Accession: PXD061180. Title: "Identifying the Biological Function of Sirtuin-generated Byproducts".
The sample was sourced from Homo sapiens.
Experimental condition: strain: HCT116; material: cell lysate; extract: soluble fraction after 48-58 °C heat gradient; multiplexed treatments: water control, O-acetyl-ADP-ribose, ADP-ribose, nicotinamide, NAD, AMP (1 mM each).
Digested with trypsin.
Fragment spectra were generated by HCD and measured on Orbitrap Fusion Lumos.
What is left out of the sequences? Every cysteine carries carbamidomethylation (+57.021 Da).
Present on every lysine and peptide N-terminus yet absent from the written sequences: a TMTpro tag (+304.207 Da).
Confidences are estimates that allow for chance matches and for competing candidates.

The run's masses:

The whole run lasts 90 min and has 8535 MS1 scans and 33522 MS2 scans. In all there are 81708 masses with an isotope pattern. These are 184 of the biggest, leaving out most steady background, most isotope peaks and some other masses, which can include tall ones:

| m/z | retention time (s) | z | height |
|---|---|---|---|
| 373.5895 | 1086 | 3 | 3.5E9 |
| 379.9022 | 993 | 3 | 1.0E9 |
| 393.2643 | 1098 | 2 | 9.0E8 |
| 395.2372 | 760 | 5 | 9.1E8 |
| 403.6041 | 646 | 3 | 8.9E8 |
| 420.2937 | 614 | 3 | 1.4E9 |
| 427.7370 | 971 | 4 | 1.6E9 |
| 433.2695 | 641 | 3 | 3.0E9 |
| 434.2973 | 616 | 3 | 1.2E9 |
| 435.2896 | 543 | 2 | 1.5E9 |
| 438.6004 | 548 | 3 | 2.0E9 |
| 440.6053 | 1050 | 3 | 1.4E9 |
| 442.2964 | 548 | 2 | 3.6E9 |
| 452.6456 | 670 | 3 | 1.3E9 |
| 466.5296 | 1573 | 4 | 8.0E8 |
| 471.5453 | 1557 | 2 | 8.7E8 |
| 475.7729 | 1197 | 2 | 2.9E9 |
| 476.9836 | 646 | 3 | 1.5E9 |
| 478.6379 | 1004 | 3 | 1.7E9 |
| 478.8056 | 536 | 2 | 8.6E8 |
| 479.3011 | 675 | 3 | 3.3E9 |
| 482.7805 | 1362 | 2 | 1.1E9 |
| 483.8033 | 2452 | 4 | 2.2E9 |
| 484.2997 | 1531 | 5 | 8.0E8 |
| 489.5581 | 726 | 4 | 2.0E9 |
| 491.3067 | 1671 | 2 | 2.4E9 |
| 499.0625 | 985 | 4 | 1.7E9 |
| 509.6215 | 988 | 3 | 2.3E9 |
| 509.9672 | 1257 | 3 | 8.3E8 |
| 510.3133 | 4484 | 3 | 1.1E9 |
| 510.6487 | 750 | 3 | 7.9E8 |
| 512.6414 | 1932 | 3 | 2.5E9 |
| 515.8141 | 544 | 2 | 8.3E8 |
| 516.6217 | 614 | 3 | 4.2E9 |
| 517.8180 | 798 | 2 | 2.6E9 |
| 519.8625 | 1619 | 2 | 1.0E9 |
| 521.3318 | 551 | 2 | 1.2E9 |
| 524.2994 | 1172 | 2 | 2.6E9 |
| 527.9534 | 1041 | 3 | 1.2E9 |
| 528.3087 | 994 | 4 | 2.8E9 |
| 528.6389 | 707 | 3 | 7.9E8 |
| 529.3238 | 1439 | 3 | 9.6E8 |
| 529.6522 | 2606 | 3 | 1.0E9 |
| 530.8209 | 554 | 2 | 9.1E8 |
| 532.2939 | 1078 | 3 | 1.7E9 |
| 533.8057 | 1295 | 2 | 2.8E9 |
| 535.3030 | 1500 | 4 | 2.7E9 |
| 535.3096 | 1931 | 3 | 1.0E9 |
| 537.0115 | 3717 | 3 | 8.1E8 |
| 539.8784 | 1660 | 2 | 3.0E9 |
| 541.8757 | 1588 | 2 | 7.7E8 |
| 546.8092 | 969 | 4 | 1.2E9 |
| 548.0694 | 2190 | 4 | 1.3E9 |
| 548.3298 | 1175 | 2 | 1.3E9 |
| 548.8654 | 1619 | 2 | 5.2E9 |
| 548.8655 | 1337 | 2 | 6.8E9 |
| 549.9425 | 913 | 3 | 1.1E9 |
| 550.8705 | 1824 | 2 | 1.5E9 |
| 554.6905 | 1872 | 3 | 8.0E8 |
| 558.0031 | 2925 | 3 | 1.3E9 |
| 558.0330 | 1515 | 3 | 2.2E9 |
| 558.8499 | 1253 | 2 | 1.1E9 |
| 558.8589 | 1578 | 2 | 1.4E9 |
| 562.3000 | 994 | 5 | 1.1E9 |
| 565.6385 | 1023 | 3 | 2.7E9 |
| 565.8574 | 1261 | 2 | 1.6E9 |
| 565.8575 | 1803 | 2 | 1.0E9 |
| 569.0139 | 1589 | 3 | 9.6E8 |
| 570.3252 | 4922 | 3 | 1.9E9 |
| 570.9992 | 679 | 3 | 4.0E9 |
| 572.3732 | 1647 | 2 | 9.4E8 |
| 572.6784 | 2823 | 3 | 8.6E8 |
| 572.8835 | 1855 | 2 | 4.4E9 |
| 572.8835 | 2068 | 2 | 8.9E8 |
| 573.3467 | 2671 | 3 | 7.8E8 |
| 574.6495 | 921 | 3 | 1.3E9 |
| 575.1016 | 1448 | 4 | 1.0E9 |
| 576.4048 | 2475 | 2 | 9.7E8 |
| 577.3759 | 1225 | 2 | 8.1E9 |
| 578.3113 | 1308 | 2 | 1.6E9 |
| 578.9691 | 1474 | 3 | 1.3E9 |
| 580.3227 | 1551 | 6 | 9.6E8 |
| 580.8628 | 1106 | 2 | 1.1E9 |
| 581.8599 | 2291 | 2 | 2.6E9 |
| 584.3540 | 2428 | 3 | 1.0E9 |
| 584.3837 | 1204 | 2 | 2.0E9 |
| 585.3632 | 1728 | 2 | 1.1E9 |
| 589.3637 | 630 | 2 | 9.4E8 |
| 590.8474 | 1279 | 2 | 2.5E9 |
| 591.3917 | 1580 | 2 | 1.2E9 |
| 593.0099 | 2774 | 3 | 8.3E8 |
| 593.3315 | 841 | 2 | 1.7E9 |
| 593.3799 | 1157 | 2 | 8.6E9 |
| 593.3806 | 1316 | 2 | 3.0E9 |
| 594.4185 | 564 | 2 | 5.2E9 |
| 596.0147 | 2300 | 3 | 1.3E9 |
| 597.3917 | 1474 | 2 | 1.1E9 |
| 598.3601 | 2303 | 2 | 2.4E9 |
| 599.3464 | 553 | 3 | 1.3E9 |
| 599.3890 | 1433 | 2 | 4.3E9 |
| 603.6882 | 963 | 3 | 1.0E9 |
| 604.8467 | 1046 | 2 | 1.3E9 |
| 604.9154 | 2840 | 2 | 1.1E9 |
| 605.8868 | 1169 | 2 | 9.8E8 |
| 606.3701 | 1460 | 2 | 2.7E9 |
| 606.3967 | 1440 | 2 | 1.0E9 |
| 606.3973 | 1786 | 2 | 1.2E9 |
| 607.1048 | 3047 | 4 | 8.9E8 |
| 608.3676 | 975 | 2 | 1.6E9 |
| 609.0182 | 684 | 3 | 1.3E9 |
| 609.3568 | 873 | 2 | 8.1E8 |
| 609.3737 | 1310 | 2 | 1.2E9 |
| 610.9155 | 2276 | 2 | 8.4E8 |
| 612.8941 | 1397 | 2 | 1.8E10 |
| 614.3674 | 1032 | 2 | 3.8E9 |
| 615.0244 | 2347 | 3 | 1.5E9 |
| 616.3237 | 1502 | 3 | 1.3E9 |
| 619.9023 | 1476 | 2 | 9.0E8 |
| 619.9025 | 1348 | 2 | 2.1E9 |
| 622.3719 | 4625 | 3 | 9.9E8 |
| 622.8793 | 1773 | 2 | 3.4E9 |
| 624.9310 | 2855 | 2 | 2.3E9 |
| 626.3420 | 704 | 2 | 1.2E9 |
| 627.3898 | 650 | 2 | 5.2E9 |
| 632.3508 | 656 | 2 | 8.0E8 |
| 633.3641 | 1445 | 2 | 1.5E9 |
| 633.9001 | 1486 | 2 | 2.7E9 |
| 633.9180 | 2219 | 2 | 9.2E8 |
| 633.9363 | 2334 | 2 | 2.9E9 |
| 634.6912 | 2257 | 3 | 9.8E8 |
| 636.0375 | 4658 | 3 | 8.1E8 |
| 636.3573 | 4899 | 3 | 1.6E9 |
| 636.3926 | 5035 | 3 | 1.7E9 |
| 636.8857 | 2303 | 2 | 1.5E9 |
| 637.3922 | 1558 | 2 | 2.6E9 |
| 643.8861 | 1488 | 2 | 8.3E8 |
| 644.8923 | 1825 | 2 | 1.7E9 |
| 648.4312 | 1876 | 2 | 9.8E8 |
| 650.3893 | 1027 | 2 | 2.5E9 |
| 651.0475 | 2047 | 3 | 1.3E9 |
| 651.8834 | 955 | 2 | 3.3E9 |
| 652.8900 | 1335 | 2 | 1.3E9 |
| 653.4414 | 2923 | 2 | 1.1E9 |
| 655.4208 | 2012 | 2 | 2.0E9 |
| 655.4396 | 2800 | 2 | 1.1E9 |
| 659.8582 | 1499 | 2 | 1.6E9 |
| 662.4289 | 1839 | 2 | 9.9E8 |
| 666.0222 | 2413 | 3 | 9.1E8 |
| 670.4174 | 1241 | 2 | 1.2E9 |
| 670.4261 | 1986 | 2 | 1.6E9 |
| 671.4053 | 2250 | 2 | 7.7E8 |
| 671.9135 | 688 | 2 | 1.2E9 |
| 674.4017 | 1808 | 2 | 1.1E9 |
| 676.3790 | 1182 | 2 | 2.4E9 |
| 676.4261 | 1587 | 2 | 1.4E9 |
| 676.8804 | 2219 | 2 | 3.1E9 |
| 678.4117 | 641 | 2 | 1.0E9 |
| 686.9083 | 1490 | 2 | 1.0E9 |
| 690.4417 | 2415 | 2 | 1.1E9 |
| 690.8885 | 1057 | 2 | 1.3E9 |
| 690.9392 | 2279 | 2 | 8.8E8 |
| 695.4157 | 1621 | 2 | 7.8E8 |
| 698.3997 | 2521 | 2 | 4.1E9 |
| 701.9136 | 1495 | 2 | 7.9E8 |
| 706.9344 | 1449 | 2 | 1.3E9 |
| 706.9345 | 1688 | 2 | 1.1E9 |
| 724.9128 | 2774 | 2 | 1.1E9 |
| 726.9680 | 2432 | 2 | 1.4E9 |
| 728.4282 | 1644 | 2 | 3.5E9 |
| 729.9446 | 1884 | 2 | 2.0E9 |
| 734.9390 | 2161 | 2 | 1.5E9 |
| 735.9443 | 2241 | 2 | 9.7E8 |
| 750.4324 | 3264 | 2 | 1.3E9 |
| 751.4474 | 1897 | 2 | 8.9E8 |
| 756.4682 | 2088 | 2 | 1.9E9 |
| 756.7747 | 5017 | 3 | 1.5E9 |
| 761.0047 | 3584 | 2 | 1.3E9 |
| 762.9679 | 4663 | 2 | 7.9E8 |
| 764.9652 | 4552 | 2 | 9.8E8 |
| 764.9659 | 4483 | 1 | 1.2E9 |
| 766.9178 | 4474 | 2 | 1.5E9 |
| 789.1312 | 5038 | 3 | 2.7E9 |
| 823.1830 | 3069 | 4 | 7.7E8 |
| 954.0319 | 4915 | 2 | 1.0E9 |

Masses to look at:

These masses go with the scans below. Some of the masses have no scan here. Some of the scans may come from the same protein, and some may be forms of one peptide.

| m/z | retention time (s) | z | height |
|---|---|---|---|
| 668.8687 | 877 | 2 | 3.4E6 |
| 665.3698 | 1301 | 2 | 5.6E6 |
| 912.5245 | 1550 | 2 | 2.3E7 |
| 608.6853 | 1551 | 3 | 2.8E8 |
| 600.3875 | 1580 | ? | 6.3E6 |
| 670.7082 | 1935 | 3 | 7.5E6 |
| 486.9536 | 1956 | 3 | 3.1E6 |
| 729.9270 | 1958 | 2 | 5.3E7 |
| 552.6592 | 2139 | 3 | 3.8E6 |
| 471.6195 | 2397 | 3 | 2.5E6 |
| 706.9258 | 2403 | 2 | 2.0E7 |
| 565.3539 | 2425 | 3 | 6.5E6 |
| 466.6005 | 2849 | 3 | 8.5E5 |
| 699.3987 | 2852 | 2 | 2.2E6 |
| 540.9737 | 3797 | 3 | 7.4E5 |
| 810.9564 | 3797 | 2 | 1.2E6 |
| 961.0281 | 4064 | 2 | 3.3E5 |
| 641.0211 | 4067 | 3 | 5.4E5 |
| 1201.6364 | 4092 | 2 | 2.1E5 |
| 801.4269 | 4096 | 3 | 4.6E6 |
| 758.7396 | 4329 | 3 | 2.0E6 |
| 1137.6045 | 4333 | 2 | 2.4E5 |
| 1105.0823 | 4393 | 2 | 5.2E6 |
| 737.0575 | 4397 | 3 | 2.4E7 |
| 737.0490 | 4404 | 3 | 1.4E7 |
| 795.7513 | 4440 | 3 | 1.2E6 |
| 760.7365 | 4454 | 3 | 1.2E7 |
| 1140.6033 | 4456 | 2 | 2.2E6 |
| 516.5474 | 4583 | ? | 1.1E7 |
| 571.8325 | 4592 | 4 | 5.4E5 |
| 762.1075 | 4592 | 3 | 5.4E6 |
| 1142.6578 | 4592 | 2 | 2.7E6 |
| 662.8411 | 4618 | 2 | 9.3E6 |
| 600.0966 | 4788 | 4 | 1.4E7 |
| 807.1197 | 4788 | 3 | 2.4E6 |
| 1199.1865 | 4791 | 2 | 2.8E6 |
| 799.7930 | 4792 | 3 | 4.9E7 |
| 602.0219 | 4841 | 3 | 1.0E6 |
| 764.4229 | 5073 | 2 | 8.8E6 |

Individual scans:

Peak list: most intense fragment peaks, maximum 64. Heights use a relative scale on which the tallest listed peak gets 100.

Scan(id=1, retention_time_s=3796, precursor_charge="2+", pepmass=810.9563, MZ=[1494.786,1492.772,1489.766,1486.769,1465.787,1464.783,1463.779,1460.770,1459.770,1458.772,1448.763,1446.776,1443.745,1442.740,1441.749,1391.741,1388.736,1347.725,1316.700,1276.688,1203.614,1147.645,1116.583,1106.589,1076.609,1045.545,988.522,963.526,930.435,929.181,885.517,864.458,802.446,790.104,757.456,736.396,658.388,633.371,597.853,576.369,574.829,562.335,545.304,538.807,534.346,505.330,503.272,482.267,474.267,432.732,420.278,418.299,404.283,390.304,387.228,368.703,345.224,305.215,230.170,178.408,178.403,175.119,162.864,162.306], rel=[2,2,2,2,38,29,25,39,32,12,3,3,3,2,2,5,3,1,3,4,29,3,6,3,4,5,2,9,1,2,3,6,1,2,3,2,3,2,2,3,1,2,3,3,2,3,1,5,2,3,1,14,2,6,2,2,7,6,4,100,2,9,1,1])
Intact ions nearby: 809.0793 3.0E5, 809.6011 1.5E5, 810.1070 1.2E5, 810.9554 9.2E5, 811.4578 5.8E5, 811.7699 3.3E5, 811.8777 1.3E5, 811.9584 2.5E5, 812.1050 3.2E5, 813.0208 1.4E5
Marked peaks: 175.119 is y1; 305.215 is cleaved tag; 345.224 is y3; 390.304 is a1; 418.299 is b1; 474.267 is y4; 505.330 is b2; 545.304 is y5; 576.369 is b3; 658.388 is y6; 736.396 is b4; 757.456 is y7; 802.446 is parent-NH3++; 864.458 is b5; 885.517 is y8; 963.526 is b6; 1045.545 is y9; 1076.609 is b7; 1116.583 is y10; 1147.645 is b8; 1203.614 is y11; 1276.688 is b9; 1347.725 is b10
Proposed peptide: ISACQVIAEAVR [near certain]
Protein: T-complex protein 1 subunit eta (CCT7, Q99832)

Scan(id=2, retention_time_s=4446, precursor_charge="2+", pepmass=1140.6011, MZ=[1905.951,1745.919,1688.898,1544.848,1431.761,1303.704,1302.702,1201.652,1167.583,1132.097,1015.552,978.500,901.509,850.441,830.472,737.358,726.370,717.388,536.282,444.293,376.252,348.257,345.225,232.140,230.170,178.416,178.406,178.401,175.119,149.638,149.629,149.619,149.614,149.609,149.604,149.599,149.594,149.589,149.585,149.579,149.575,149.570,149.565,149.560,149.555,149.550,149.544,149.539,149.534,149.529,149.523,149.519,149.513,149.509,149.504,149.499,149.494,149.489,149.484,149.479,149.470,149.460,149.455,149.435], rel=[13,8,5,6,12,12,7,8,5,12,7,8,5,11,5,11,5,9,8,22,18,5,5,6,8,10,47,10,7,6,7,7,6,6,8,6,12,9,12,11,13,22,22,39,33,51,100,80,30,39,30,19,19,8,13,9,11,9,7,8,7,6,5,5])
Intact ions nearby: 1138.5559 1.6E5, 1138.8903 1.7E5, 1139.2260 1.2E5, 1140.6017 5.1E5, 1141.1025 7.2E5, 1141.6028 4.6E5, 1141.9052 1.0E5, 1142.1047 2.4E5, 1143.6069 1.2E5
Marked peaks: 175.119 is y1; 232.140 is y2; 345.225 is y3; 348.257 is a1; 376.252 is b1; 444.293 is y4; 536.282 is b2; 717.388 is y7; 737.358 is b5; 830.472 is y8; 850.441 is b6; 901.509 is y9; 978.500 is b7; 1015.552 is y10; 1132.097 is parent-NH3++; 1201.652 is y12; 1302.702 is y13
Proposed peptide: ACGGSIQTSVNALSADVLGR [near certain]
Protein: T-complex protein 1 subunit eta (CCT7, Q99832)

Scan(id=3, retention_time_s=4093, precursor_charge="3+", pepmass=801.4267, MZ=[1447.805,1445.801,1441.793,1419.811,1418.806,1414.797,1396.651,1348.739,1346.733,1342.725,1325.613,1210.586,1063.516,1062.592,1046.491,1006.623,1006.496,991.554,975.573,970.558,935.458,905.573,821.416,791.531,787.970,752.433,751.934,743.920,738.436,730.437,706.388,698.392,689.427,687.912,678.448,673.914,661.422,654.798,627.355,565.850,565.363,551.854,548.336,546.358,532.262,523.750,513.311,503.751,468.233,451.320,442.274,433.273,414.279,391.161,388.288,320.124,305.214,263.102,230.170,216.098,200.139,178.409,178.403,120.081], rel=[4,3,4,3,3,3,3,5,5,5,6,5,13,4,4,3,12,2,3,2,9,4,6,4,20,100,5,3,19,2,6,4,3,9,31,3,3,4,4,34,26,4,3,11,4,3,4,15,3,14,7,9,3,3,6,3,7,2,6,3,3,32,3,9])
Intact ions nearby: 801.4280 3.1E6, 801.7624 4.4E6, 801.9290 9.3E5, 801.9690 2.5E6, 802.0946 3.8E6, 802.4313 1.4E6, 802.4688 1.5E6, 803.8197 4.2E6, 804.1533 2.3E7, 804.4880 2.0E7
Marked peaks: 120.081 is immonium F; 305.214 is cleaved tag; 320.124 is internal GFD; 391.161 is internal AGFD; 433.273 is b1; 451.320 is y1; 546.358 is b2; 548.336 is y2-NH3; 565.363 is y2; 661.422 is y3-NH3; 678.448 is y3; 706.388 is b3; 791.531 is y4; 821.416 is b4; 905.573 is y5; 935.458 is b5; 1006.496 is b6; 1006.623 is y6; 1046.491 is b7-NH3; 1063.516 is b7; 1210.586 is b8; 1325.613 is b9; 1396.651 is b10
Proposed peptide: QLCDNAGFDATNILNK [near certain]
Protein: T-complex protein 1 subunit eta (CCT7, Q99832)

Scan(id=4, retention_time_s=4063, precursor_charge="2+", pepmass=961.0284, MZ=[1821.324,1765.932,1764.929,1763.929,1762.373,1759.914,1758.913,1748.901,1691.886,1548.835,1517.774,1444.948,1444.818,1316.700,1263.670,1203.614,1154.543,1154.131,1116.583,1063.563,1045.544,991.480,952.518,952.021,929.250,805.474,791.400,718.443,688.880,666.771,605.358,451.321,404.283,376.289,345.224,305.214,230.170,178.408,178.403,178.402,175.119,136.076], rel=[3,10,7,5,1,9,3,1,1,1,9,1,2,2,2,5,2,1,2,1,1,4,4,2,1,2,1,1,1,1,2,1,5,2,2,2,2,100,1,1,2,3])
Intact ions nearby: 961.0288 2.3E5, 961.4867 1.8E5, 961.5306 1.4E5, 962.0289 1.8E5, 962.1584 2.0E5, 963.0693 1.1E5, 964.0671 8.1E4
Relative to scan 1, the neutral mass is about 300.14 Da heavier. Shared peaks include scan 1's y1, y3, y9, y10 and y11. Moved by the same mass: scan 1's b1 to 718.443 (b4 here), b2 to 805.474 (b5 here), b6 to 1263.670 (b9 here).
Marked peaks: 175.119 is y1; 305.214 is cleaved tag; 345.224 is y3; 376.289 is a1; 404.283 is b1; 605.358 is b3; 718.443 is b4; 805.474 is b5; 952.021 is parent-H2O++; 952.518 is parent-NH3++; 1045.544 is y9; 1116.583 is y10; 1203.614 is y11; 1263.670 is b9; 1316.700 is y12; 1517.774 is y14
Proposed peptide: VSNISACQVIAEAVR [near certain]
Protein: T-complex protein 1 subunit eta (CCT7, Q99832)

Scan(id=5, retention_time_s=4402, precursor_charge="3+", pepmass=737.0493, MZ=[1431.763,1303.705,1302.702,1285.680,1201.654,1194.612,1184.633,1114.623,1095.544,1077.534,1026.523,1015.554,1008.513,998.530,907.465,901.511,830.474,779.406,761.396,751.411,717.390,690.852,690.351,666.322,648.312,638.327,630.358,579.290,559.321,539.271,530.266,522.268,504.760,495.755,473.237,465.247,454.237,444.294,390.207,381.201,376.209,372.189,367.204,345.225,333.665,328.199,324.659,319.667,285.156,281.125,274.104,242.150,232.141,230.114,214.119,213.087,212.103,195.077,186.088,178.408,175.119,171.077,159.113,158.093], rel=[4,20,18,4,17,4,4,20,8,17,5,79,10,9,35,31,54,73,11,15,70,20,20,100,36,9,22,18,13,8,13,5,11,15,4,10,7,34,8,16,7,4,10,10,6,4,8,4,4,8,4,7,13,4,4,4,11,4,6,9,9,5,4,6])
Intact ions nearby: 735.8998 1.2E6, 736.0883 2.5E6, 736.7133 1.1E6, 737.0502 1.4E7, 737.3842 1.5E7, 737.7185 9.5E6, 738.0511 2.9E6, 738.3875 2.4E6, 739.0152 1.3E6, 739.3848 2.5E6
Relative to scan 2, this peptide measures about 71.06 Da lighter. The peaks in common include that scan's y3, y4, y7, y8, y9, y10, y12 and y13.
Marked peaks: 158.093 is y1-NH3; 175.119 is y1; 186.088 is internal NA; 212.103 is internal QT-H2O; 214.119 is internal VN; 230.114 is internal QT; 232.141 is y2; 242.150 is internal IQ; 274.104 is internal SAD; 285.156 is internal VNA; 328.199 is y3-NH3; 345.225 is y3; 372.189 is internal SVNA; 444.294 is y4; 465.247 is b1; 522.268 is b2; 559.321 is y5; 579.290 is b3; 630.358 is y6; 638.327 is a4; 648.312 is b4-H2O; 666.322 is b4; 717.390 is y7; 751.411 is a5; 761.396 is b5-H2O; 779.406 is b5; 830.474 is y8; 901.511 is y9; 907.465 is b6; 998.530 is y10-NH3; 1008.513 is b7; 1015.554 is y10; 1077.534 is b8-H2O; 1095.544 is b8; 1114.623 is y11; 1184.633 is y12-NH3; 1194.612 is b9; 1201.654 is y12; 1285.680 is y13-NH3; 1302.702 is y13; 1303.705 is y13 13C
Proposed peptide: CGGSIQTSVNALSADVLGR [very likely]
Protein: T-complex protein 1 subunit eta (CCT7, Q99832)

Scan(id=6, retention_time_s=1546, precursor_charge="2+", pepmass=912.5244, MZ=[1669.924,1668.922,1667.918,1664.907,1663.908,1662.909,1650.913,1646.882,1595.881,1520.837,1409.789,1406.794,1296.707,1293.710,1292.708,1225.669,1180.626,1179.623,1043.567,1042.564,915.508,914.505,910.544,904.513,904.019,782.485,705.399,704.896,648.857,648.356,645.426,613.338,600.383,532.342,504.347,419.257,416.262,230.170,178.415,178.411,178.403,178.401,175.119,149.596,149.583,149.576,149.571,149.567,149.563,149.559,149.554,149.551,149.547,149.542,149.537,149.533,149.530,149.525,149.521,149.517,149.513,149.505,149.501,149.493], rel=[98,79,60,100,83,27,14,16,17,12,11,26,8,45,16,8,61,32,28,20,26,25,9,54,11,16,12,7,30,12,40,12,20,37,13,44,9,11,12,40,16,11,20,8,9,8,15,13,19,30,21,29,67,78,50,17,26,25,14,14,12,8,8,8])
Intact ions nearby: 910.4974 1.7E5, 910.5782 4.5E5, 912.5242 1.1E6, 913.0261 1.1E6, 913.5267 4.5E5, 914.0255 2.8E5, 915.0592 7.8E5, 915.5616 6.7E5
Marked peaks: 175.119 is y1; 416.262 is y3; 419.257 is b1; 504.347 is a2; 532.342 is b2; 600.383 is y5; 645.426 is b3; 648.356 is b9++; 704.896 is b10++; 705.399 is b10++ 13C; 782.485 is b4; 904.019 is parent-NH3++; 910.544 is b5; 914.505 is y8; 915.508 is y8 13C; 1042.564 is y9; 1179.623 is y10; 1292.708 is y11
Proposed peptide: NILHQGQEAILQR [near certain]
Protein: m7GpppX diphosphatase (DCPS, Q96C86)

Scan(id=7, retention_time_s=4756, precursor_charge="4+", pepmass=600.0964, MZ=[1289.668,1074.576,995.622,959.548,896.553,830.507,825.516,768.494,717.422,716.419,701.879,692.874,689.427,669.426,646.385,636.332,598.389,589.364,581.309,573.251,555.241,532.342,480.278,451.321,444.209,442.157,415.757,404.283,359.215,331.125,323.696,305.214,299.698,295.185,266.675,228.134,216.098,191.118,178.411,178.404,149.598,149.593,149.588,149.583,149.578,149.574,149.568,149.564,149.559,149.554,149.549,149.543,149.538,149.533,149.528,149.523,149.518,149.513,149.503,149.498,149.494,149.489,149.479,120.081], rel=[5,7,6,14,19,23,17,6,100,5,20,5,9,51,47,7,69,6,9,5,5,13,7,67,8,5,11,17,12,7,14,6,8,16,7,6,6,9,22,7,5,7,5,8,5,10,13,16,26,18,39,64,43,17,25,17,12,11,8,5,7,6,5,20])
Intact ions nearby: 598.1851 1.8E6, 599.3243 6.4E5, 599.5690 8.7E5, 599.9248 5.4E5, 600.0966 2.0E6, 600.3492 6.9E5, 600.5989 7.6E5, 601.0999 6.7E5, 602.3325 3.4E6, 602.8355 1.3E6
Marked peaks: 120.081 is immonium F; 216.098 is internal SQ; 228.134 is internal VAG; 299.698 is y2++; 305.214 is cleaved tag; 331.125 is internal DSQ; 404.283 is b1; 444.209 is internal DSQL; 451.321 is y1; 532.342 is b2; 589.364 is b3; 598.389 is y2; 646.385 is b4; 669.426 is y3; 689.427 is a5; 717.422 is b5; 768.494 is y4; 825.516 is y5; 830.507 is b6; 896.553 is y6; 959.548 is b7; 995.622 is y7; 1074.576 is b8; 1289.668 is b10
Proposed peptide: VQGGALEDSQLVAGVAFK [near certain]
Protein: T-complex protein 1 subunit eta (CCT7, Q99832)

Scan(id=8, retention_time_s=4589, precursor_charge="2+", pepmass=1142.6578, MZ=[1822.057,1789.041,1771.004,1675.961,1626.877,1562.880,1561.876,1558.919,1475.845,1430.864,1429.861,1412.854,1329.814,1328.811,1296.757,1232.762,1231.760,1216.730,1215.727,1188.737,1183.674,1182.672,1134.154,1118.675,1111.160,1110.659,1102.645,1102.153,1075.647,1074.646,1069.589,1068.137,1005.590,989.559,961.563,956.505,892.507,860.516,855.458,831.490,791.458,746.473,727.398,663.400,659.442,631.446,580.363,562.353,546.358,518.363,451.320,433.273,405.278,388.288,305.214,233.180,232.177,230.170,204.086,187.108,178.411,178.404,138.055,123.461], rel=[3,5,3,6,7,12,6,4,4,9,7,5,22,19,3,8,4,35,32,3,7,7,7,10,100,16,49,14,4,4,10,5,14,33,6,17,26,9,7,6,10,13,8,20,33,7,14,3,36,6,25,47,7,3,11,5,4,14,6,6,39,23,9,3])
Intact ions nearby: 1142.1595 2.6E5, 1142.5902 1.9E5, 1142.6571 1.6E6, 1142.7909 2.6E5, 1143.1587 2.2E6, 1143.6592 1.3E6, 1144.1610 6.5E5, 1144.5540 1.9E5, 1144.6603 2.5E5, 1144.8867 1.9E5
Marked peaks: 305.214 is cleaved tag; 405.278 is a1; 433.273 is b1; 451.320 is y1; 518.363 is a2; 546.358 is b2; 562.353 is y2-H2O; 580.363 is y2; 631.446 is a3; 659.442 is b3; 663.400 is y3-CH4SO; 727.398 is y3; 746.473 is b4; 791.458 is y4-CH4SO; 855.458 is y4; 860.516 is b5; 892.507 is y5-CH4SO; 956.505 is y5; 961.563 is a6; 989.559 is b6; 1005.590 is y6-CH4SO; 1069.589 is y6; 1074.646 is a7; 1075.647 is a7 13C; 1102.645 is b7; 1110.659 is parent-CH4SO++; 1118.675 is y7-CH4SO; 1134.154 is parent-NH3++; 1182.672 is y7; 1183.674 is y7 13C; 1215.727 is b8; 1216.730 is b8 13C; 1231.760 is y8-CH4SO; 1328.811 is b9; 1329.814 is b9 13C; 1429.861 is b10; 1430.864 is b10 13C; 1561.876 is y11-CH4SO
Proposed peptide: QLLSNELLLTQM(ox)EK [near certain]
Protein: Exportin-5 (XPO5, Q9HAV4)

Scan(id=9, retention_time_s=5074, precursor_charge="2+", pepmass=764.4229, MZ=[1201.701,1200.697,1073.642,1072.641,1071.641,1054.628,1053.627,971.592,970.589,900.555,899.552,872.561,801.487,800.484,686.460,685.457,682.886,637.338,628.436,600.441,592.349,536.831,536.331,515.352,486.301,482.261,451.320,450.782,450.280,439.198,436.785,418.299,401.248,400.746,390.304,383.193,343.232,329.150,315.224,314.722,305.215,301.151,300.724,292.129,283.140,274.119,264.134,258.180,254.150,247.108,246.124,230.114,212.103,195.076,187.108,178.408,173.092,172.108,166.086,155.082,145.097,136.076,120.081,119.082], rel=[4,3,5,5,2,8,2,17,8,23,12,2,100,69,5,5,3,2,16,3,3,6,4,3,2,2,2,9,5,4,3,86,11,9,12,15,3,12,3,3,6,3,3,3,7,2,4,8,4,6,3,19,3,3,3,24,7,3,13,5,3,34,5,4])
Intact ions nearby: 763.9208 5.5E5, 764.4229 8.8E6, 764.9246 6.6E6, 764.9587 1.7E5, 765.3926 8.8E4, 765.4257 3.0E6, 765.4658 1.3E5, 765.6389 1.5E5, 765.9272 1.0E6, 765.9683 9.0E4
Marked peaks: 120.081 is immonium F; 136.076 is immonium Y; 145.097 is internal AT-CO; 155.082 is internal AT-H2O; 166.086 is y1; 173.092 is internal AT; 212.103 is internal TQ-H2O; 230.114 is internal TQ; 264.134 is internal QY-CO; 283.140 is internal ATQ-H2O; 292.129 is internal QY; 301.151 is internal ATQ; 305.215 is cleaved tag; 329.150 is y2; 383.193 is internal PIGD; 390.304 is a1; 418.299 is b1; 439.198 is y3-H2O; 482.261 is internal PIGDV; 515.352 is b2; 600.441 is a3; 628.436 is b3; 685.457 is b4; 800.484 is b5; 899.552 is b6; 970.589 is b7; 1053.627 is b8-H2O; 1071.641 is b8
Proposed peptide: LPIGDVATQYF [near certain]
Protein: T-complex protein 1 subunit eta (CCT7, Q99832)

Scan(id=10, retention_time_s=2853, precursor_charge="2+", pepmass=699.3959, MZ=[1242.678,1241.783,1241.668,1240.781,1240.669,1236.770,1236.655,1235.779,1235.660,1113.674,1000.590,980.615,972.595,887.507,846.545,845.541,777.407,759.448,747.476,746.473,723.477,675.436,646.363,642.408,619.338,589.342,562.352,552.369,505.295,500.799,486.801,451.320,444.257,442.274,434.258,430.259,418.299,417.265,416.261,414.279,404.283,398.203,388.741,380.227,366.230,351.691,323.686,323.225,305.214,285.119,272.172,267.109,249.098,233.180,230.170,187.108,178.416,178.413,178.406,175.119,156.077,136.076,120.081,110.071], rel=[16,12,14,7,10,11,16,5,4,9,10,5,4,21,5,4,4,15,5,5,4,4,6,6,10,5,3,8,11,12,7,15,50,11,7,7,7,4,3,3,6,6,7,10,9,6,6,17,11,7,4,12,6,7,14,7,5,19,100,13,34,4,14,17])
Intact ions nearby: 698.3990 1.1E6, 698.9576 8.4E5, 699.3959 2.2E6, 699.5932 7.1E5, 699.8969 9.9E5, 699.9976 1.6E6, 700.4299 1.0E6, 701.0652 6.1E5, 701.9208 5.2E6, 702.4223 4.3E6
Marked peaks: 110.071 is immonium H; 120.081 is immonium F; 156.077 is y1; 267.109 is y2-H2O; 285.119 is y2; 305.214 is cleaved tag; 380.227 is b4++; 398.203 is y3; 414.279 is a1; 442.274 is b1; 444.257 is b5++; 500.799 is b6++; 589.342 is b2; 646.363 is b3; 759.448 is b4; 887.507 is b5; 972.595 is a6; 1000.590 is b6; 1113.674 is b7
Proposed peptide: HFGLQILEH [near certain]
Protein: Exportin-5 (XPO5, Q9HAV4)

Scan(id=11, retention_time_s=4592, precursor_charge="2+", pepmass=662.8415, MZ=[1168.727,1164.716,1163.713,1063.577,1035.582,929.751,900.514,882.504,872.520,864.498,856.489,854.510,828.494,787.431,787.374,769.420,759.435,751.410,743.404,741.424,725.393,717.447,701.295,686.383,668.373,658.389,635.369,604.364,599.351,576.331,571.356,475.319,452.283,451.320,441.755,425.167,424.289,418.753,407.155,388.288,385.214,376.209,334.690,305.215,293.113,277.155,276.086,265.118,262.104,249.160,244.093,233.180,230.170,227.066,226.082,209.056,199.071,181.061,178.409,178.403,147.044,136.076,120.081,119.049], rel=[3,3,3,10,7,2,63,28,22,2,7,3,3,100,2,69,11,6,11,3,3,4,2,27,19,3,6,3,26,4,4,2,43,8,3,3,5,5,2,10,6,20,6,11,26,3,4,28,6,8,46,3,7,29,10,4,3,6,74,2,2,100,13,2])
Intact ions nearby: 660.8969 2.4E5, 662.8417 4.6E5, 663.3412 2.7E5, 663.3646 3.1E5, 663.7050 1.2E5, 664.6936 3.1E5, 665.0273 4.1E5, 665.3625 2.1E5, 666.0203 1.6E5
Marked peaks: 120.081 is immonium F; 136.076 is immonium Y; 244.093 is y2-H2O; 249.160 is internal LY-CO; 262.104 is y2; 265.118 is internal YE-CO; 277.155 is internal LY; 293.113 is internal YE; 305.215 is cleaved tag; 407.155 is y3-H2O; 424.289 is a1; 425.167 is y3; 452.283 is b1; 571.356 is a2; 599.351 is b2; 658.389 is a3; 668.373 is b3-H2O; 686.383 is b3; 759.435 is a4; 769.420 is b4-H2O; 787.431 is b4; 872.520 is a5; 882.504 is b5-H2O; 900.514 is b5; 1035.582 is a6; 1063.577 is b6
Proposed peptide: FFSTLYEN [near certain]
Protein: Exportin-5 (XPO5, Q9HAV4)

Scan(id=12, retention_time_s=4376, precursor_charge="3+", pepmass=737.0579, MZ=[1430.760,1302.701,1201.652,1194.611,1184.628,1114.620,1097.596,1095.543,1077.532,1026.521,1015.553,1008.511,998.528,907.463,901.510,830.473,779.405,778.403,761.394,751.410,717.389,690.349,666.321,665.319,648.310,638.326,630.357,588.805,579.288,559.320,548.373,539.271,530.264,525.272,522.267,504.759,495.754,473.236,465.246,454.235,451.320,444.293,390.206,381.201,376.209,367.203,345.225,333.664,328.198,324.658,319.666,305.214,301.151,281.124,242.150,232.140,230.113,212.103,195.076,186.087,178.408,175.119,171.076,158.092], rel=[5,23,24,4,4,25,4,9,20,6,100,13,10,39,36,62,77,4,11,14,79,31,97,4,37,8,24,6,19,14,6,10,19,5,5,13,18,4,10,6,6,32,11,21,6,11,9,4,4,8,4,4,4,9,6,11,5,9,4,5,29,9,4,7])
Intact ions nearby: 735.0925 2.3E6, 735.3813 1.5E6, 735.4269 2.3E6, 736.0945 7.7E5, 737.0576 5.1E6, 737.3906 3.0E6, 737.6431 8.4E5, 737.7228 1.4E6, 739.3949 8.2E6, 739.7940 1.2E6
Same precursor as scan 5 and at about the same time. The peaks in common include that scan's y6, y7, y8, y9, y10, y11, y12 and y13.
Marked peaks: 158.092 is y1-NH3; 175.119 is y1; 186.087 is internal NA; 212.103 is internal QT-H2O; 230.113 is internal QT; 232.140 is y2; 242.150 is internal IQ; 301.151 is internal SVN; 305.214 is cleaved tag; 328.198 is y3-NH3; 345.225 is y3; 444.293 is y4; 465.246 is b1; 522.267 is b2; 559.320 is y5; 579.288 is b3; 630.357 is y6; 638.326 is a4; 648.310 is b4-H2O; 666.321 is b4; 717.389 is y7; 751.410 is a5; 761.394 is b5-H2O; 779.405 is b5; 830.473 is y8; 901.510 is y9; 907.463 is b6; 998.528 is y10-NH3; 1008.511 is b7; 1015.553 is y10; 1077.532 is b8-H2O; 1095.543 is b8; 1097.596 is y11-NH3; 1114.620 is y11; 1184.628 is y12-NH3; 1194.611 is b9; 1201.652 is y12; 1302.701 is y13; 1430.760 is y14
Proposed peptide: CGGSIQTSVNALSADVLGR [near certain]
Protein: T-complex protein 1 subunit eta (CCT7, Q99832)

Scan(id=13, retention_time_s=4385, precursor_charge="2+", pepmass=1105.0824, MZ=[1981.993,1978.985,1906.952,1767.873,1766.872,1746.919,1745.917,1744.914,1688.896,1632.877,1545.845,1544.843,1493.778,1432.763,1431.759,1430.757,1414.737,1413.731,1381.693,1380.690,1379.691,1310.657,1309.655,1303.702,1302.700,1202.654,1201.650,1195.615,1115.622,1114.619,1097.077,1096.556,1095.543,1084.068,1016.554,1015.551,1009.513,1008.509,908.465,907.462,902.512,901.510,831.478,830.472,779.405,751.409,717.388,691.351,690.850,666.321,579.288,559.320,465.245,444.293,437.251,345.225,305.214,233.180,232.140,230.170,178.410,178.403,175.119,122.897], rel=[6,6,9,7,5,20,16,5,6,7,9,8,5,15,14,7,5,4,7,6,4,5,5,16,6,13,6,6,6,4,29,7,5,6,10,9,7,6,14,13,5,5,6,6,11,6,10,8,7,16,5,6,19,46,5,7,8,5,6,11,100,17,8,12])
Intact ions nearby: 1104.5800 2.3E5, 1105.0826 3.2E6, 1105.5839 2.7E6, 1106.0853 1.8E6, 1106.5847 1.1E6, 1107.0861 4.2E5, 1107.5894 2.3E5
The same neutral mass as scan 12, in a different charge state and at about the same time. Recurring here: scan 12's y7, y8, y9, y10, y11, y12, y13 and y14.
Marked peaks: 175.119 is y1; 232.140 is y2; 305.214 is cleaved tag; 345.225 is y3; 437.251 is a1; 444.293 is y4; 465.245 is b1; 559.320 is y5; 579.288 is b3; 666.321 is b4; 717.388 is y7; 751.409 is a5; 779.405 is b5; 830.472 is y8; 831.478 is y8 13C; 901.510 is y9; 902.512 is y9 13C; 907.462 is b6; 908.465 is b6 13C; 1008.509 is b7; 1009.513 is b7 13C; 1015.551 is y10; 1016.554 is y10 13C; 1095.543 is b8; 1114.619 is y11; 1115.622 is y11 13C; 1201.650 is y12; 1302.700 is y13; 1379.691 is b11; 1380.690 is b11 13C; 1381.693 is b11 13C2; 1413.731 is y14-NH3; 1414.737 is y14-NH3 13C; 1430.757 is y14; 1744.914 is y18
Proposed peptide: CGGSIQTSVNALSADVLGR [near certain]
Protein: T-complex protein 1 subunit eta (CCT7, Q99832)

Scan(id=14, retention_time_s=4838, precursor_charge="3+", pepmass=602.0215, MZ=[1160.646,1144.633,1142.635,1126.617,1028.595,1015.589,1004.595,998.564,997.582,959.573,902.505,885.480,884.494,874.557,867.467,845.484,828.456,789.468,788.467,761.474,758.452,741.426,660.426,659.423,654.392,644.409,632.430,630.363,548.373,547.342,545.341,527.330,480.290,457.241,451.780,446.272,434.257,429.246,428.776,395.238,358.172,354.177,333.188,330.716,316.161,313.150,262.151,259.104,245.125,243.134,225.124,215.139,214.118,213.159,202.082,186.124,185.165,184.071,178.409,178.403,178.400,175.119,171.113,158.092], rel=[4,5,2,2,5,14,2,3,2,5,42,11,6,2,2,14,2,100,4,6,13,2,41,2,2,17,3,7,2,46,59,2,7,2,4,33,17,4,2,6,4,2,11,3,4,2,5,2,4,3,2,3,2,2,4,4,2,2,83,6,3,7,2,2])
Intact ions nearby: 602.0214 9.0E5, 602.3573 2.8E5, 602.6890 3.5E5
Marked peaks: 158.092 is y1-NH3; 171.113 is internal LG; 175.119 is y1; 184.071 is internal SN-H2O; 185.165 is internal VI-CO; 186.124 is internal NV-CO; 202.082 is internal SN; 213.159 is internal VI; 214.118 is internal NV; 215.139 is internal LE-CO; 225.124 is internal LE-H2O; 243.134 is internal LE; 245.125 is y2-NH3; 259.104 is internal GSN; 262.151 is y2; 316.161 is y3-NH3; 333.188 is y3; 358.172 is internal GSNV; 429.246 is y4-NH3; 434.257 is b1; 446.272 is y4; 527.330 is y5-H2O; 545.341 is y5; 547.342 is b2; 632.430 is a3; 644.409 is y6; 660.426 is b3; 741.426 is y7-NH3; 758.452 is y7; 761.474 is a4; 789.468 is b4; 828.456 is y8-NH3; 845.484 is y8; 884.494 is y9-H2O; 885.480 is y9-NH3; 902.505 is y9; 959.573 is b6; 997.582 is y10-H2O; 998.564 is y10-NH3; 1015.589 is y10; 1028.595 is b7-H2O; 1126.617 is y11-H2O; 1142.635 is b8-H2O; 1144.633 is y11; 1160.646 is b8
Proposed peptide: ELLELGSNVVIASR [near certain]
Protein: Peroxisomal trans-2-enoyl-CoA reductase (PECR, Q9BY49)

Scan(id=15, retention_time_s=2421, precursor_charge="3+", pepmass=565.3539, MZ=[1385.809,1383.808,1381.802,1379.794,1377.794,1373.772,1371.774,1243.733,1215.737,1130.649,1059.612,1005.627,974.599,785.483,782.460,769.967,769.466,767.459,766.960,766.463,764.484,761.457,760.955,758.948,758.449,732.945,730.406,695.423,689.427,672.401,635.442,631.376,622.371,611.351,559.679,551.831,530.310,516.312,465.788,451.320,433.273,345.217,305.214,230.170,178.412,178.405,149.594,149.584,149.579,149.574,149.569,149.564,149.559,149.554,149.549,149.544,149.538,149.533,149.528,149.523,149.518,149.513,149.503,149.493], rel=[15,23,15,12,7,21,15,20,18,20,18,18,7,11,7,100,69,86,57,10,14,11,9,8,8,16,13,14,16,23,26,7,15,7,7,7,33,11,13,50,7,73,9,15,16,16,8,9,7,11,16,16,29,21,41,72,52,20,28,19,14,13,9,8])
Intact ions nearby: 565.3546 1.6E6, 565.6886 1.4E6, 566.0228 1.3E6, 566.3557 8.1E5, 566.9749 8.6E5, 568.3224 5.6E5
Marked peaks: 305.214 is cleaved tag; 345.217 is b3++; 451.320 is y1; 465.788 is b5++; 530.310 is b6++; 559.679 is parent-NH3+++; 622.371 is b8++; 635.442 is y3; 672.401 is b3-NH3; 689.427 is b3; 764.484 is y4; 785.483 is b4-NH3; 1005.627 is y6; 1059.612 is b6; 1130.649 is b7; 1215.737 is y8-H2O; 1243.733 is b8
Proposed peptide: RLDIQEALK [near certain]
Protein: SWI/SNF-related matrix-associated actin-dependent regulator of chromatin subfamily D member 1 (SMARCD1, Q96GM5)

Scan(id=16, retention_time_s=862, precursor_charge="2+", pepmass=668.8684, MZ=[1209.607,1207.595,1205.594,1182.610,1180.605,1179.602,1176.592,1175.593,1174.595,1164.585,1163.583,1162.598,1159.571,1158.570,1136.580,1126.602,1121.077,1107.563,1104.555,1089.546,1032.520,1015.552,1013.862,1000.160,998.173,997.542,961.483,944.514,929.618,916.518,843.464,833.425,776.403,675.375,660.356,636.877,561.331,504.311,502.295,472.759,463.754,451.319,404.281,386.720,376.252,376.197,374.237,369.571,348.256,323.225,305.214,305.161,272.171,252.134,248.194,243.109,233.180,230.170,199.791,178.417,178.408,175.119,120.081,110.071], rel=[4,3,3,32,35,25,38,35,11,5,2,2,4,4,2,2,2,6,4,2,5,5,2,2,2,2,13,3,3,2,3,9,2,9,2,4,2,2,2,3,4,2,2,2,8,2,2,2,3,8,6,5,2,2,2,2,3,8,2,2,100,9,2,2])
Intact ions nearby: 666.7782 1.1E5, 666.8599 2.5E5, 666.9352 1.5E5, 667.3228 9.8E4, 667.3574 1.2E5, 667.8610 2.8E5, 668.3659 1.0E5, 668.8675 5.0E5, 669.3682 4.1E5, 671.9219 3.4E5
Marked peaks: 120.081 is immonium F; 175.119 is y1; 305.161 is y2-NH3; 305.214 is cleaved tag; 348.256 is a1; 376.197 is y3-NH3; 376.252 is b1; 504.311 is b2; 561.331 is b3; 660.356 is parent-NH3++; 675.375 is b5; 776.403 is y8; 833.425 is y9; 843.464 is b7; 916.518 is a8; 944.514 is b8; 961.483 is y10; 997.542 is b9-H2O; 1015.552 is b9
Proposed peptide: AQGGGPATAFR [near certain]
Protein: Integrin beta-4 (ITGB4, P16144)

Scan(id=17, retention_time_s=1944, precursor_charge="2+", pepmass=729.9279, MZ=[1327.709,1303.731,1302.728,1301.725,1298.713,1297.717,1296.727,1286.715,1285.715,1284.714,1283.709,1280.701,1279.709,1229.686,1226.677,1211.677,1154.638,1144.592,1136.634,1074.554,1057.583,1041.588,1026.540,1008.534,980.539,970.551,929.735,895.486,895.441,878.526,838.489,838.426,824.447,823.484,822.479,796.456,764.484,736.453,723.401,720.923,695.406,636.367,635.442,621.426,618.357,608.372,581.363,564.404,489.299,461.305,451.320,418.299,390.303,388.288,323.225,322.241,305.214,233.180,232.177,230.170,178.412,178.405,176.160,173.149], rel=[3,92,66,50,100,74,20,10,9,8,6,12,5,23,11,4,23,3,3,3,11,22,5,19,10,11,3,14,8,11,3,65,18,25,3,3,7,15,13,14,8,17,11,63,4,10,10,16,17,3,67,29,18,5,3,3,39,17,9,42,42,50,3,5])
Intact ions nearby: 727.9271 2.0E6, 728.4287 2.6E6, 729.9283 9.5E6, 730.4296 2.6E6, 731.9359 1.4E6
Marked peaks: 305.214 is cleaved tag; 451.320 is y1; 461.305 is a2; 489.299 is b2; 564.404 is y2; 608.372 is a3; 618.357 is b3-H2O; 621.426 is y3; 636.367 is b3; 695.406 is a4; 720.923 is parent-H2O++; 723.401 is b4; 736.453 is y4; 823.484 is y5; 838.426 is b5; 895.441 is b6; 970.551 is y6; 980.539 is a7; 1008.534 is b7; 1057.583 is y7
Proposed peptide: PSFSDGLK [near certain]
Protein: Integrin beta-4 (ITGB4, P16144)

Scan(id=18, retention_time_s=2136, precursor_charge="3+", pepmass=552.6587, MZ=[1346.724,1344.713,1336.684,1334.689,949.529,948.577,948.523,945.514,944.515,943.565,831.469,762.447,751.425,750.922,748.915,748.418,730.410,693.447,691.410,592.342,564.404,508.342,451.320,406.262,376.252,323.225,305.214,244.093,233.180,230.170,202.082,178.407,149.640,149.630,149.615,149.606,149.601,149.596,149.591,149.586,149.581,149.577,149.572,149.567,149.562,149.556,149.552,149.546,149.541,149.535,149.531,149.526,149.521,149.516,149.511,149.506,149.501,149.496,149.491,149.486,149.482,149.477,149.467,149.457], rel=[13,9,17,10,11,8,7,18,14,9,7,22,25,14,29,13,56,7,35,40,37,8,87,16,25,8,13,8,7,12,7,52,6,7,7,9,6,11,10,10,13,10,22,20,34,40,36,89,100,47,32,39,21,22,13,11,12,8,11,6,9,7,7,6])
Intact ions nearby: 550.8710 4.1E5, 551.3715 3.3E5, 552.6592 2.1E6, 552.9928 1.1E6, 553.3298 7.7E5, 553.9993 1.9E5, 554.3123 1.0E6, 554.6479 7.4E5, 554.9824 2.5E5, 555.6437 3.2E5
Marked peaks: 305.214 is cleaved tag; 406.262 is b1; 451.320 is y1; 564.404 is y2; 592.342 is b2; 691.410 is b3; 693.447 is y3; 762.447 is b4; 831.469 is b5-H2O; 945.514 is b6-H2O; 948.523 is y6-NH3
Proposed peptide: TWVASNEIK [near certain]
Protein: CCR4-NOT transcription complex subunit 3 (CNOT3, O75175)

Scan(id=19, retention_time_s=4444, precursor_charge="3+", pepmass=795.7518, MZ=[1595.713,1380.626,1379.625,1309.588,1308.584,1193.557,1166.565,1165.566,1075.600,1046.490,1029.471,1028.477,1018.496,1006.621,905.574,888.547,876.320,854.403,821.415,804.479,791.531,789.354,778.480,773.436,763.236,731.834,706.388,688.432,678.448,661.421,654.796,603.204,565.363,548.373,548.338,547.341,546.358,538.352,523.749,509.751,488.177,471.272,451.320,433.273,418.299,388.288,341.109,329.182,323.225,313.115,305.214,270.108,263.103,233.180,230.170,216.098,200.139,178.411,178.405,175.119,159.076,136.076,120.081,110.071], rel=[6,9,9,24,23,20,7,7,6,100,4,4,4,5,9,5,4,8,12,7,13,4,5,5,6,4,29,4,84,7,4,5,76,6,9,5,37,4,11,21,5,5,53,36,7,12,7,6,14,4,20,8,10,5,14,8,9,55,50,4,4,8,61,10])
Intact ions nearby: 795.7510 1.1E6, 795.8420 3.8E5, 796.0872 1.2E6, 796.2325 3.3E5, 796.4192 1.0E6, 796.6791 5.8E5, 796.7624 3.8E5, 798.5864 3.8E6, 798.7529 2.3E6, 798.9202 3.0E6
Against scan 3, this peptide measures about 17.02 Da lighter. Recurring here: that scan's b3, b4, y1, y2, y3, y4, y5 and y6. Shifted by that mass: scan 3's b7 to 1046.490, b8 to 1193.557, b9 to 1308.584, b10 to 1379.625.
Marked peaks: 120.081 is immonium F; 216.098 is internal TN; 263.103 is internal FD; 305.214 is cleaved tag; 329.182 is internal TNI; 341.109 is internal DN(-nh3)AG; 433.273 is b1; 451.320 is y1; 546.358 is b2; 548.338 is y2-NH3; 565.363 is y2; 661.421 is y3-NH3; 678.448 is y3; 706.388 is b3; 791.531 is y4; 821.415 is b4; 888.547 is y5-NH3; 905.574 is y5; 1006.621 is y6; 1018.496 is a7; 1028.477 is b7-H2O; 1029.471 is b7-NH3; 1046.490 is b7; 1165.566 is a8; 1166.565 is a8 13C; 1193.557 is b8; 1308.584 is b9; 1309.588 is b9 13C; 1379.625 is b10; 1380.626 is b10 13C
Proposed peptide: QLCDN(-nh3)AGFDATNILNK [likely]
Protein: T-complex protein 1 subunit eta (CCT7, Q99832), if the peptide is right

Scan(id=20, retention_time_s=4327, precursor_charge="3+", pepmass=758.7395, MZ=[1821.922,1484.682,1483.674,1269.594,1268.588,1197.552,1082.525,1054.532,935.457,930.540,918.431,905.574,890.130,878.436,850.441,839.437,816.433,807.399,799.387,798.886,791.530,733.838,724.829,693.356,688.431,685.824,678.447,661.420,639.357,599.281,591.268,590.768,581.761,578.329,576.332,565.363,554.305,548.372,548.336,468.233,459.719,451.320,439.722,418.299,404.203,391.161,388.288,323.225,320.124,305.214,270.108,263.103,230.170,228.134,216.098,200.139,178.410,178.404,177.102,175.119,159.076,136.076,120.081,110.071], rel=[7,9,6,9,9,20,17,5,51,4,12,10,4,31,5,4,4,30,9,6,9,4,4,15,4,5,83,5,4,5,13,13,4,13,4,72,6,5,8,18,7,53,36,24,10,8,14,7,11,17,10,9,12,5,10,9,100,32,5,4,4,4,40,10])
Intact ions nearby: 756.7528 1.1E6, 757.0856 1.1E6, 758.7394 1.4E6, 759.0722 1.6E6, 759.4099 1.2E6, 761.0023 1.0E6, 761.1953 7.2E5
Compared with scan 3, the neutral mass is about 128.06 Da lighter. Recurring here: that scan's y1, y2, y3, y4 and y5. Moved by the same mass: scan 3's b2 to 418.299 (b1 here), b3 to 578.329 (b2 here), b4 to 693.356 (b3 here), b5 to 807.399 (b4 here), b6 to 878.436 (b5 here).
Marked peaks: 120.081 is immonium F; 200.139 is internal NI-CO; 216.098 is internal TN; 228.134 is internal NI; 263.103 is internal FD; 305.214 is cleaved tag; 320.124 is internal GFD; 391.161 is internal AGFD; 418.299 is b1; 451.320 is y1; 548.336 is y2-NH3; 565.363 is y2; 578.329 is b2; 661.420 is y3-NH3; 678.447 is y3; 693.356 is b3; 791.530 is y4; 807.399 is b4; 850.441 is a5; 878.436 is b5; 905.574 is y5; 918.431 is b6-NH3; 935.457 is b6; 1054.532 is a7; 1082.525 is b7; 1197.552 is b8; 1268.588 is b9; 1269.594 is b9 13C; 1483.674 is b11; 1484.682 is b11 13C
Proposed peptide: LCDNAGFDATNILNK [near certain]
Protein: T-complex protein 1 subunit eta (CCT7, Q99832)

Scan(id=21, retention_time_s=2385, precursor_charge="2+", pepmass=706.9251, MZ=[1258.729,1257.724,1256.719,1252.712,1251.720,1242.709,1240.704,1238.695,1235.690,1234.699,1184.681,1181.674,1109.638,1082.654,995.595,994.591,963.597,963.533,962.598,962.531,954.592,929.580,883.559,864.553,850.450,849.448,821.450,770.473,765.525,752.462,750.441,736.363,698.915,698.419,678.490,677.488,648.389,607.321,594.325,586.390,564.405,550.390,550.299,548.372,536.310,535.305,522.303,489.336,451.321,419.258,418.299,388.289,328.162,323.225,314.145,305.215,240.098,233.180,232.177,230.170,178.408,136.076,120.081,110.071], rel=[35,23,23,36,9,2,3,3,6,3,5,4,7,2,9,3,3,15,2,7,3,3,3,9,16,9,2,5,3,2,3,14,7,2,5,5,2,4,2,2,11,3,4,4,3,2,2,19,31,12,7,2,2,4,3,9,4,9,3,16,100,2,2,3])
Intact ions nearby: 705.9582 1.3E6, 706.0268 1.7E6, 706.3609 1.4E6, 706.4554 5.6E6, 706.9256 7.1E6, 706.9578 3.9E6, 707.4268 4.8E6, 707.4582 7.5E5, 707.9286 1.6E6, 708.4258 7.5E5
Marked peaks: 305.215 is cleaved tag; 419.258 is b1; 451.321 is y1; 522.303 is a2; 550.299 is b2; 564.405 is y2; 607.321 is b3; 677.488 is y3; 698.419 is parent-NH3++; 736.363 is b4; 821.450 is a5; 849.448 is b5; 962.531 is b6; 994.591 is y6
Proposed peptide: NMGEILK [near certain]
Protein: 2-iminobutanoate/2-iminopropanoate deaminase (RIDA, P52758)

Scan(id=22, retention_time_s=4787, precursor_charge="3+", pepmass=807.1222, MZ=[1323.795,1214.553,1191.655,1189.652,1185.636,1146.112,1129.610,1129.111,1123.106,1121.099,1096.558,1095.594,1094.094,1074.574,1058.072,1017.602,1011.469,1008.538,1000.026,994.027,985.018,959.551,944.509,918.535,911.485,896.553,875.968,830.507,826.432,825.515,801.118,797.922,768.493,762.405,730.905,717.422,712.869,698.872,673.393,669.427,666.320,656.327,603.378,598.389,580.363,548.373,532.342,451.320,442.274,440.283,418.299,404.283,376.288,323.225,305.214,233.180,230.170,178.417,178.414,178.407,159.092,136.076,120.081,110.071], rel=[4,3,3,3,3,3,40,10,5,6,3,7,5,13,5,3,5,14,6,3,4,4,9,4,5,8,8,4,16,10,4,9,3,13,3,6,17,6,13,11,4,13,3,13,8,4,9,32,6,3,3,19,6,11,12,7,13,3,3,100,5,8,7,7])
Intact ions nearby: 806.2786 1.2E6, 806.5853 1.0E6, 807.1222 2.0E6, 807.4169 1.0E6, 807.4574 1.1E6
Relative to scan 7, this peptide measures about 21.99 Da heavier. The peaks in common include scan 7's b6, b7, y1, y2, y3, y4, y5 and y6. Moved by the same mass: that scan's b8 to 1096.558.
Marked peaks: 120.081 is immonium F; 305.214 is cleaved tag; 376.288 is a1; 404.283 is b1; 451.320 is y1; 532.342 is b2; 598.389 is y2; 669.427 is y3; 717.422 is b5; 730.905 is y11++; 768.493 is y4; 801.118 is parent-H2O+++; 825.515 is y5; 830.507 is b6; 896.553 is y6; 944.509 is y16++; 959.551 is b7; 1000.026 is y17-NH3++; 1008.538 is y17++; 1096.558 is b8; 1323.795 is y10
Proposed peptide: VQGGALEDSQLVAGVAFK with a sodium ion in place of a proton (+21.982 Da) (unlocalised) [very likely]
Protein: T-complex protein 1 subunit eta (CCT7, Q99832)

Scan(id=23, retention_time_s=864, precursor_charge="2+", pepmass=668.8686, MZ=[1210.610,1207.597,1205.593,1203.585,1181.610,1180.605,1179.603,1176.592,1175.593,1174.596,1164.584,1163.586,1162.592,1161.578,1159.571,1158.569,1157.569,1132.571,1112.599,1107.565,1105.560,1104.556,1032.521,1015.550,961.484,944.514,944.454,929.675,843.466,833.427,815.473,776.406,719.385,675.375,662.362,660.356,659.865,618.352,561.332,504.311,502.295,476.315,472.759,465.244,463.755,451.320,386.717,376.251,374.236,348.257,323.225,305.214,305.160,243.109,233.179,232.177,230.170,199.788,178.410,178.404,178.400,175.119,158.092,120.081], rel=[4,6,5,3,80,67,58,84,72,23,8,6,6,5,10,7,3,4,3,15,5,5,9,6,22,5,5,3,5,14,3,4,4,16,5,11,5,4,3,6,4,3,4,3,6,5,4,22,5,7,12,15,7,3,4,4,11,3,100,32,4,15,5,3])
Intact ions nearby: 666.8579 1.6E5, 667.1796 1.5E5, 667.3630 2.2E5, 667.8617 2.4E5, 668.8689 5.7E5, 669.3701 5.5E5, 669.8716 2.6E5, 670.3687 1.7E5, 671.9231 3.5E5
The same precursor as scan 16 and at about the same time. Recurring here: that scan's b5, b7, b8, b9, y1, y8, y9 and y10.
Marked peaks: 120.081 is immonium F; 158.092 is y1-NH3; 175.119 is y1; 305.160 is y2-NH3; 305.214 is cleaved tag; 348.257 is a1; 376.251 is b1; 476.315 is a2; 504.311 is b2; 561.332 is b3; 618.352 is b4; 659.865 is parent-H2O++; 660.356 is parent-NH3++; 662.362 is y6; 675.375 is b5; 719.385 is y7; 776.406 is y8; 815.473 is a7; 833.427 is y9; 843.466 is b7; 944.454 is y10-NH3; 944.514 is b8; 961.484 is y10; 1015.550 is b9
Proposed peptide: AQGGGPATAFR [near certain]
Protein: Integrin beta-4 (ITGB4, P16144)

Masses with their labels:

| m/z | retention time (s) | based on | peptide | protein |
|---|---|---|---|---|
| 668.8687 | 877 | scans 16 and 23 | AQGGGPATAFR | ITGB4 |
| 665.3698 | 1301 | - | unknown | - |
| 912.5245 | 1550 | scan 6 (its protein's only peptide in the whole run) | NILHQGQEAILQR | DCPS (rests on one peptide) |
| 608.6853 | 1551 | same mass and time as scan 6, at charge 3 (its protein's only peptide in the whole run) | NILHQGQEAILQR | DCPS (rests on one peptide) |
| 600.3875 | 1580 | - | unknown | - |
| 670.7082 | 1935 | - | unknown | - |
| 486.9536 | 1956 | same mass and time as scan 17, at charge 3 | PSFSDGLK | ITGB4 |
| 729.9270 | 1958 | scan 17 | PSFSDGLK | ITGB4 |
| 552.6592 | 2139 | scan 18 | TWVASNEIK | CNOT3 |
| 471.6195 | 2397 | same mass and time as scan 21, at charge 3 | NMGEILK | RIDA |
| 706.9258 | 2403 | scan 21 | NMGEILK | RIDA |
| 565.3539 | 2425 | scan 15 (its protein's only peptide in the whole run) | RLDIQEALK | SMARCD1 (rests on one peptide) |
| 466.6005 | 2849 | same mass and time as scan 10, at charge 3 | HFGLQILEH | XPO5 |
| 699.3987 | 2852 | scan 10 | HFGLQILEH | XPO5 |
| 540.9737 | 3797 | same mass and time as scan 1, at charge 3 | ISACQVIAEAVR | CCT7 |
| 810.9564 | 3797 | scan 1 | ISACQVIAEAVR | CCT7 |
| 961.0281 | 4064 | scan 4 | VSNISACQVIAEAVR | CCT7 |
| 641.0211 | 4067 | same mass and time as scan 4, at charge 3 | VSNISACQVIAEAVR | CCT7 |
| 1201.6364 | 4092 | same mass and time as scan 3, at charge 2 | QLCDNAGFDATNILNK | CCT7 |
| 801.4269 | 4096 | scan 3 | QLCDNAGFDATNILNK | CCT7 |
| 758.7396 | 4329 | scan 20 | LCDNAGFDATNILNK | CCT7 |
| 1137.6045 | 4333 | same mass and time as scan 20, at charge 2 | LCDNAGFDATNILNK | CCT7 |
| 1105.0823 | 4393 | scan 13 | CGGSIQTSVNALSADVLGR | CCT7 |
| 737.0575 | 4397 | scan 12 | CGGSIQTSVNALSADVLGR | CCT7 |
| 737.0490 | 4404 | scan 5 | CGGSIQTSVNALSADVLGR | CCT7 |
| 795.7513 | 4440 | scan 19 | QLCDN(-nh3)AGFDATNILNK (uncertain) | CCT7, if the peptide is right |
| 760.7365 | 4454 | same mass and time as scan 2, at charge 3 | ACGGSIQTSVNALSADVLGR | CCT7 |
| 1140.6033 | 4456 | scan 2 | ACGGSIQTSVNALSADVLGR | CCT7 |
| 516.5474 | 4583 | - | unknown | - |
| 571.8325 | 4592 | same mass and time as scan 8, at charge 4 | QLLSNELLLTQM(ox)EK | XPO5 |
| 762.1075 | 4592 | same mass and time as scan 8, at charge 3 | QLLSNELLLTQM(ox)EK | XPO5 |
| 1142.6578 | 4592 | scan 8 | QLLSNELLLTQM(ox)EK | XPO5 |
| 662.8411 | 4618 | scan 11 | FFSTLYEN | XPO5 |
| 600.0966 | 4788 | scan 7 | VQGGALEDSQLVAGVAFK | CCT7 |
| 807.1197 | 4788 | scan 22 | VQGGALEDSQLVAGVAFK with a sodium ion in place of a proton (+21.982 Da) (unlocalised) | CCT7 |
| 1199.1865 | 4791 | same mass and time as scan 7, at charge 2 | VQGGALEDSQLVAGVAFK | CCT7 |
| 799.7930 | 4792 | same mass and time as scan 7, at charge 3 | VQGGALEDSQLVAGVAFK | CCT7 |
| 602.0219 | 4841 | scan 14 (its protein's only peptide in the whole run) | ELLELGSNVVIASR | PECR (rests on one peptide) |
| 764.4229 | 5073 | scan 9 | LPIGDVATQYF | CCT7 |

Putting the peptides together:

- Scans 1, 2, 3, 4, 5, 7, 9, 12, 13, 20 and 22: 8 peptides of T-complex protein 1 subunit eta (CCT7, Q99832). These scans cover residues 23-37, 200-217, 293-303, 325-344 and 448-463 of its 543 residues. Scan 19 may belong here too.
- Scans 8, 10 and 11: 3 peptides of Exportin-5 (XPO5, Q9HAV4). These scans cover residues 65-73, 632-645 and 839-846 of its 1204 residues.
- Scans 16, 17 and 23: 2 peptides of Integrin beta-4 (ITGB4, P16144). These scans cover residues 438-445 and 1681-1691 of its 1822 residues.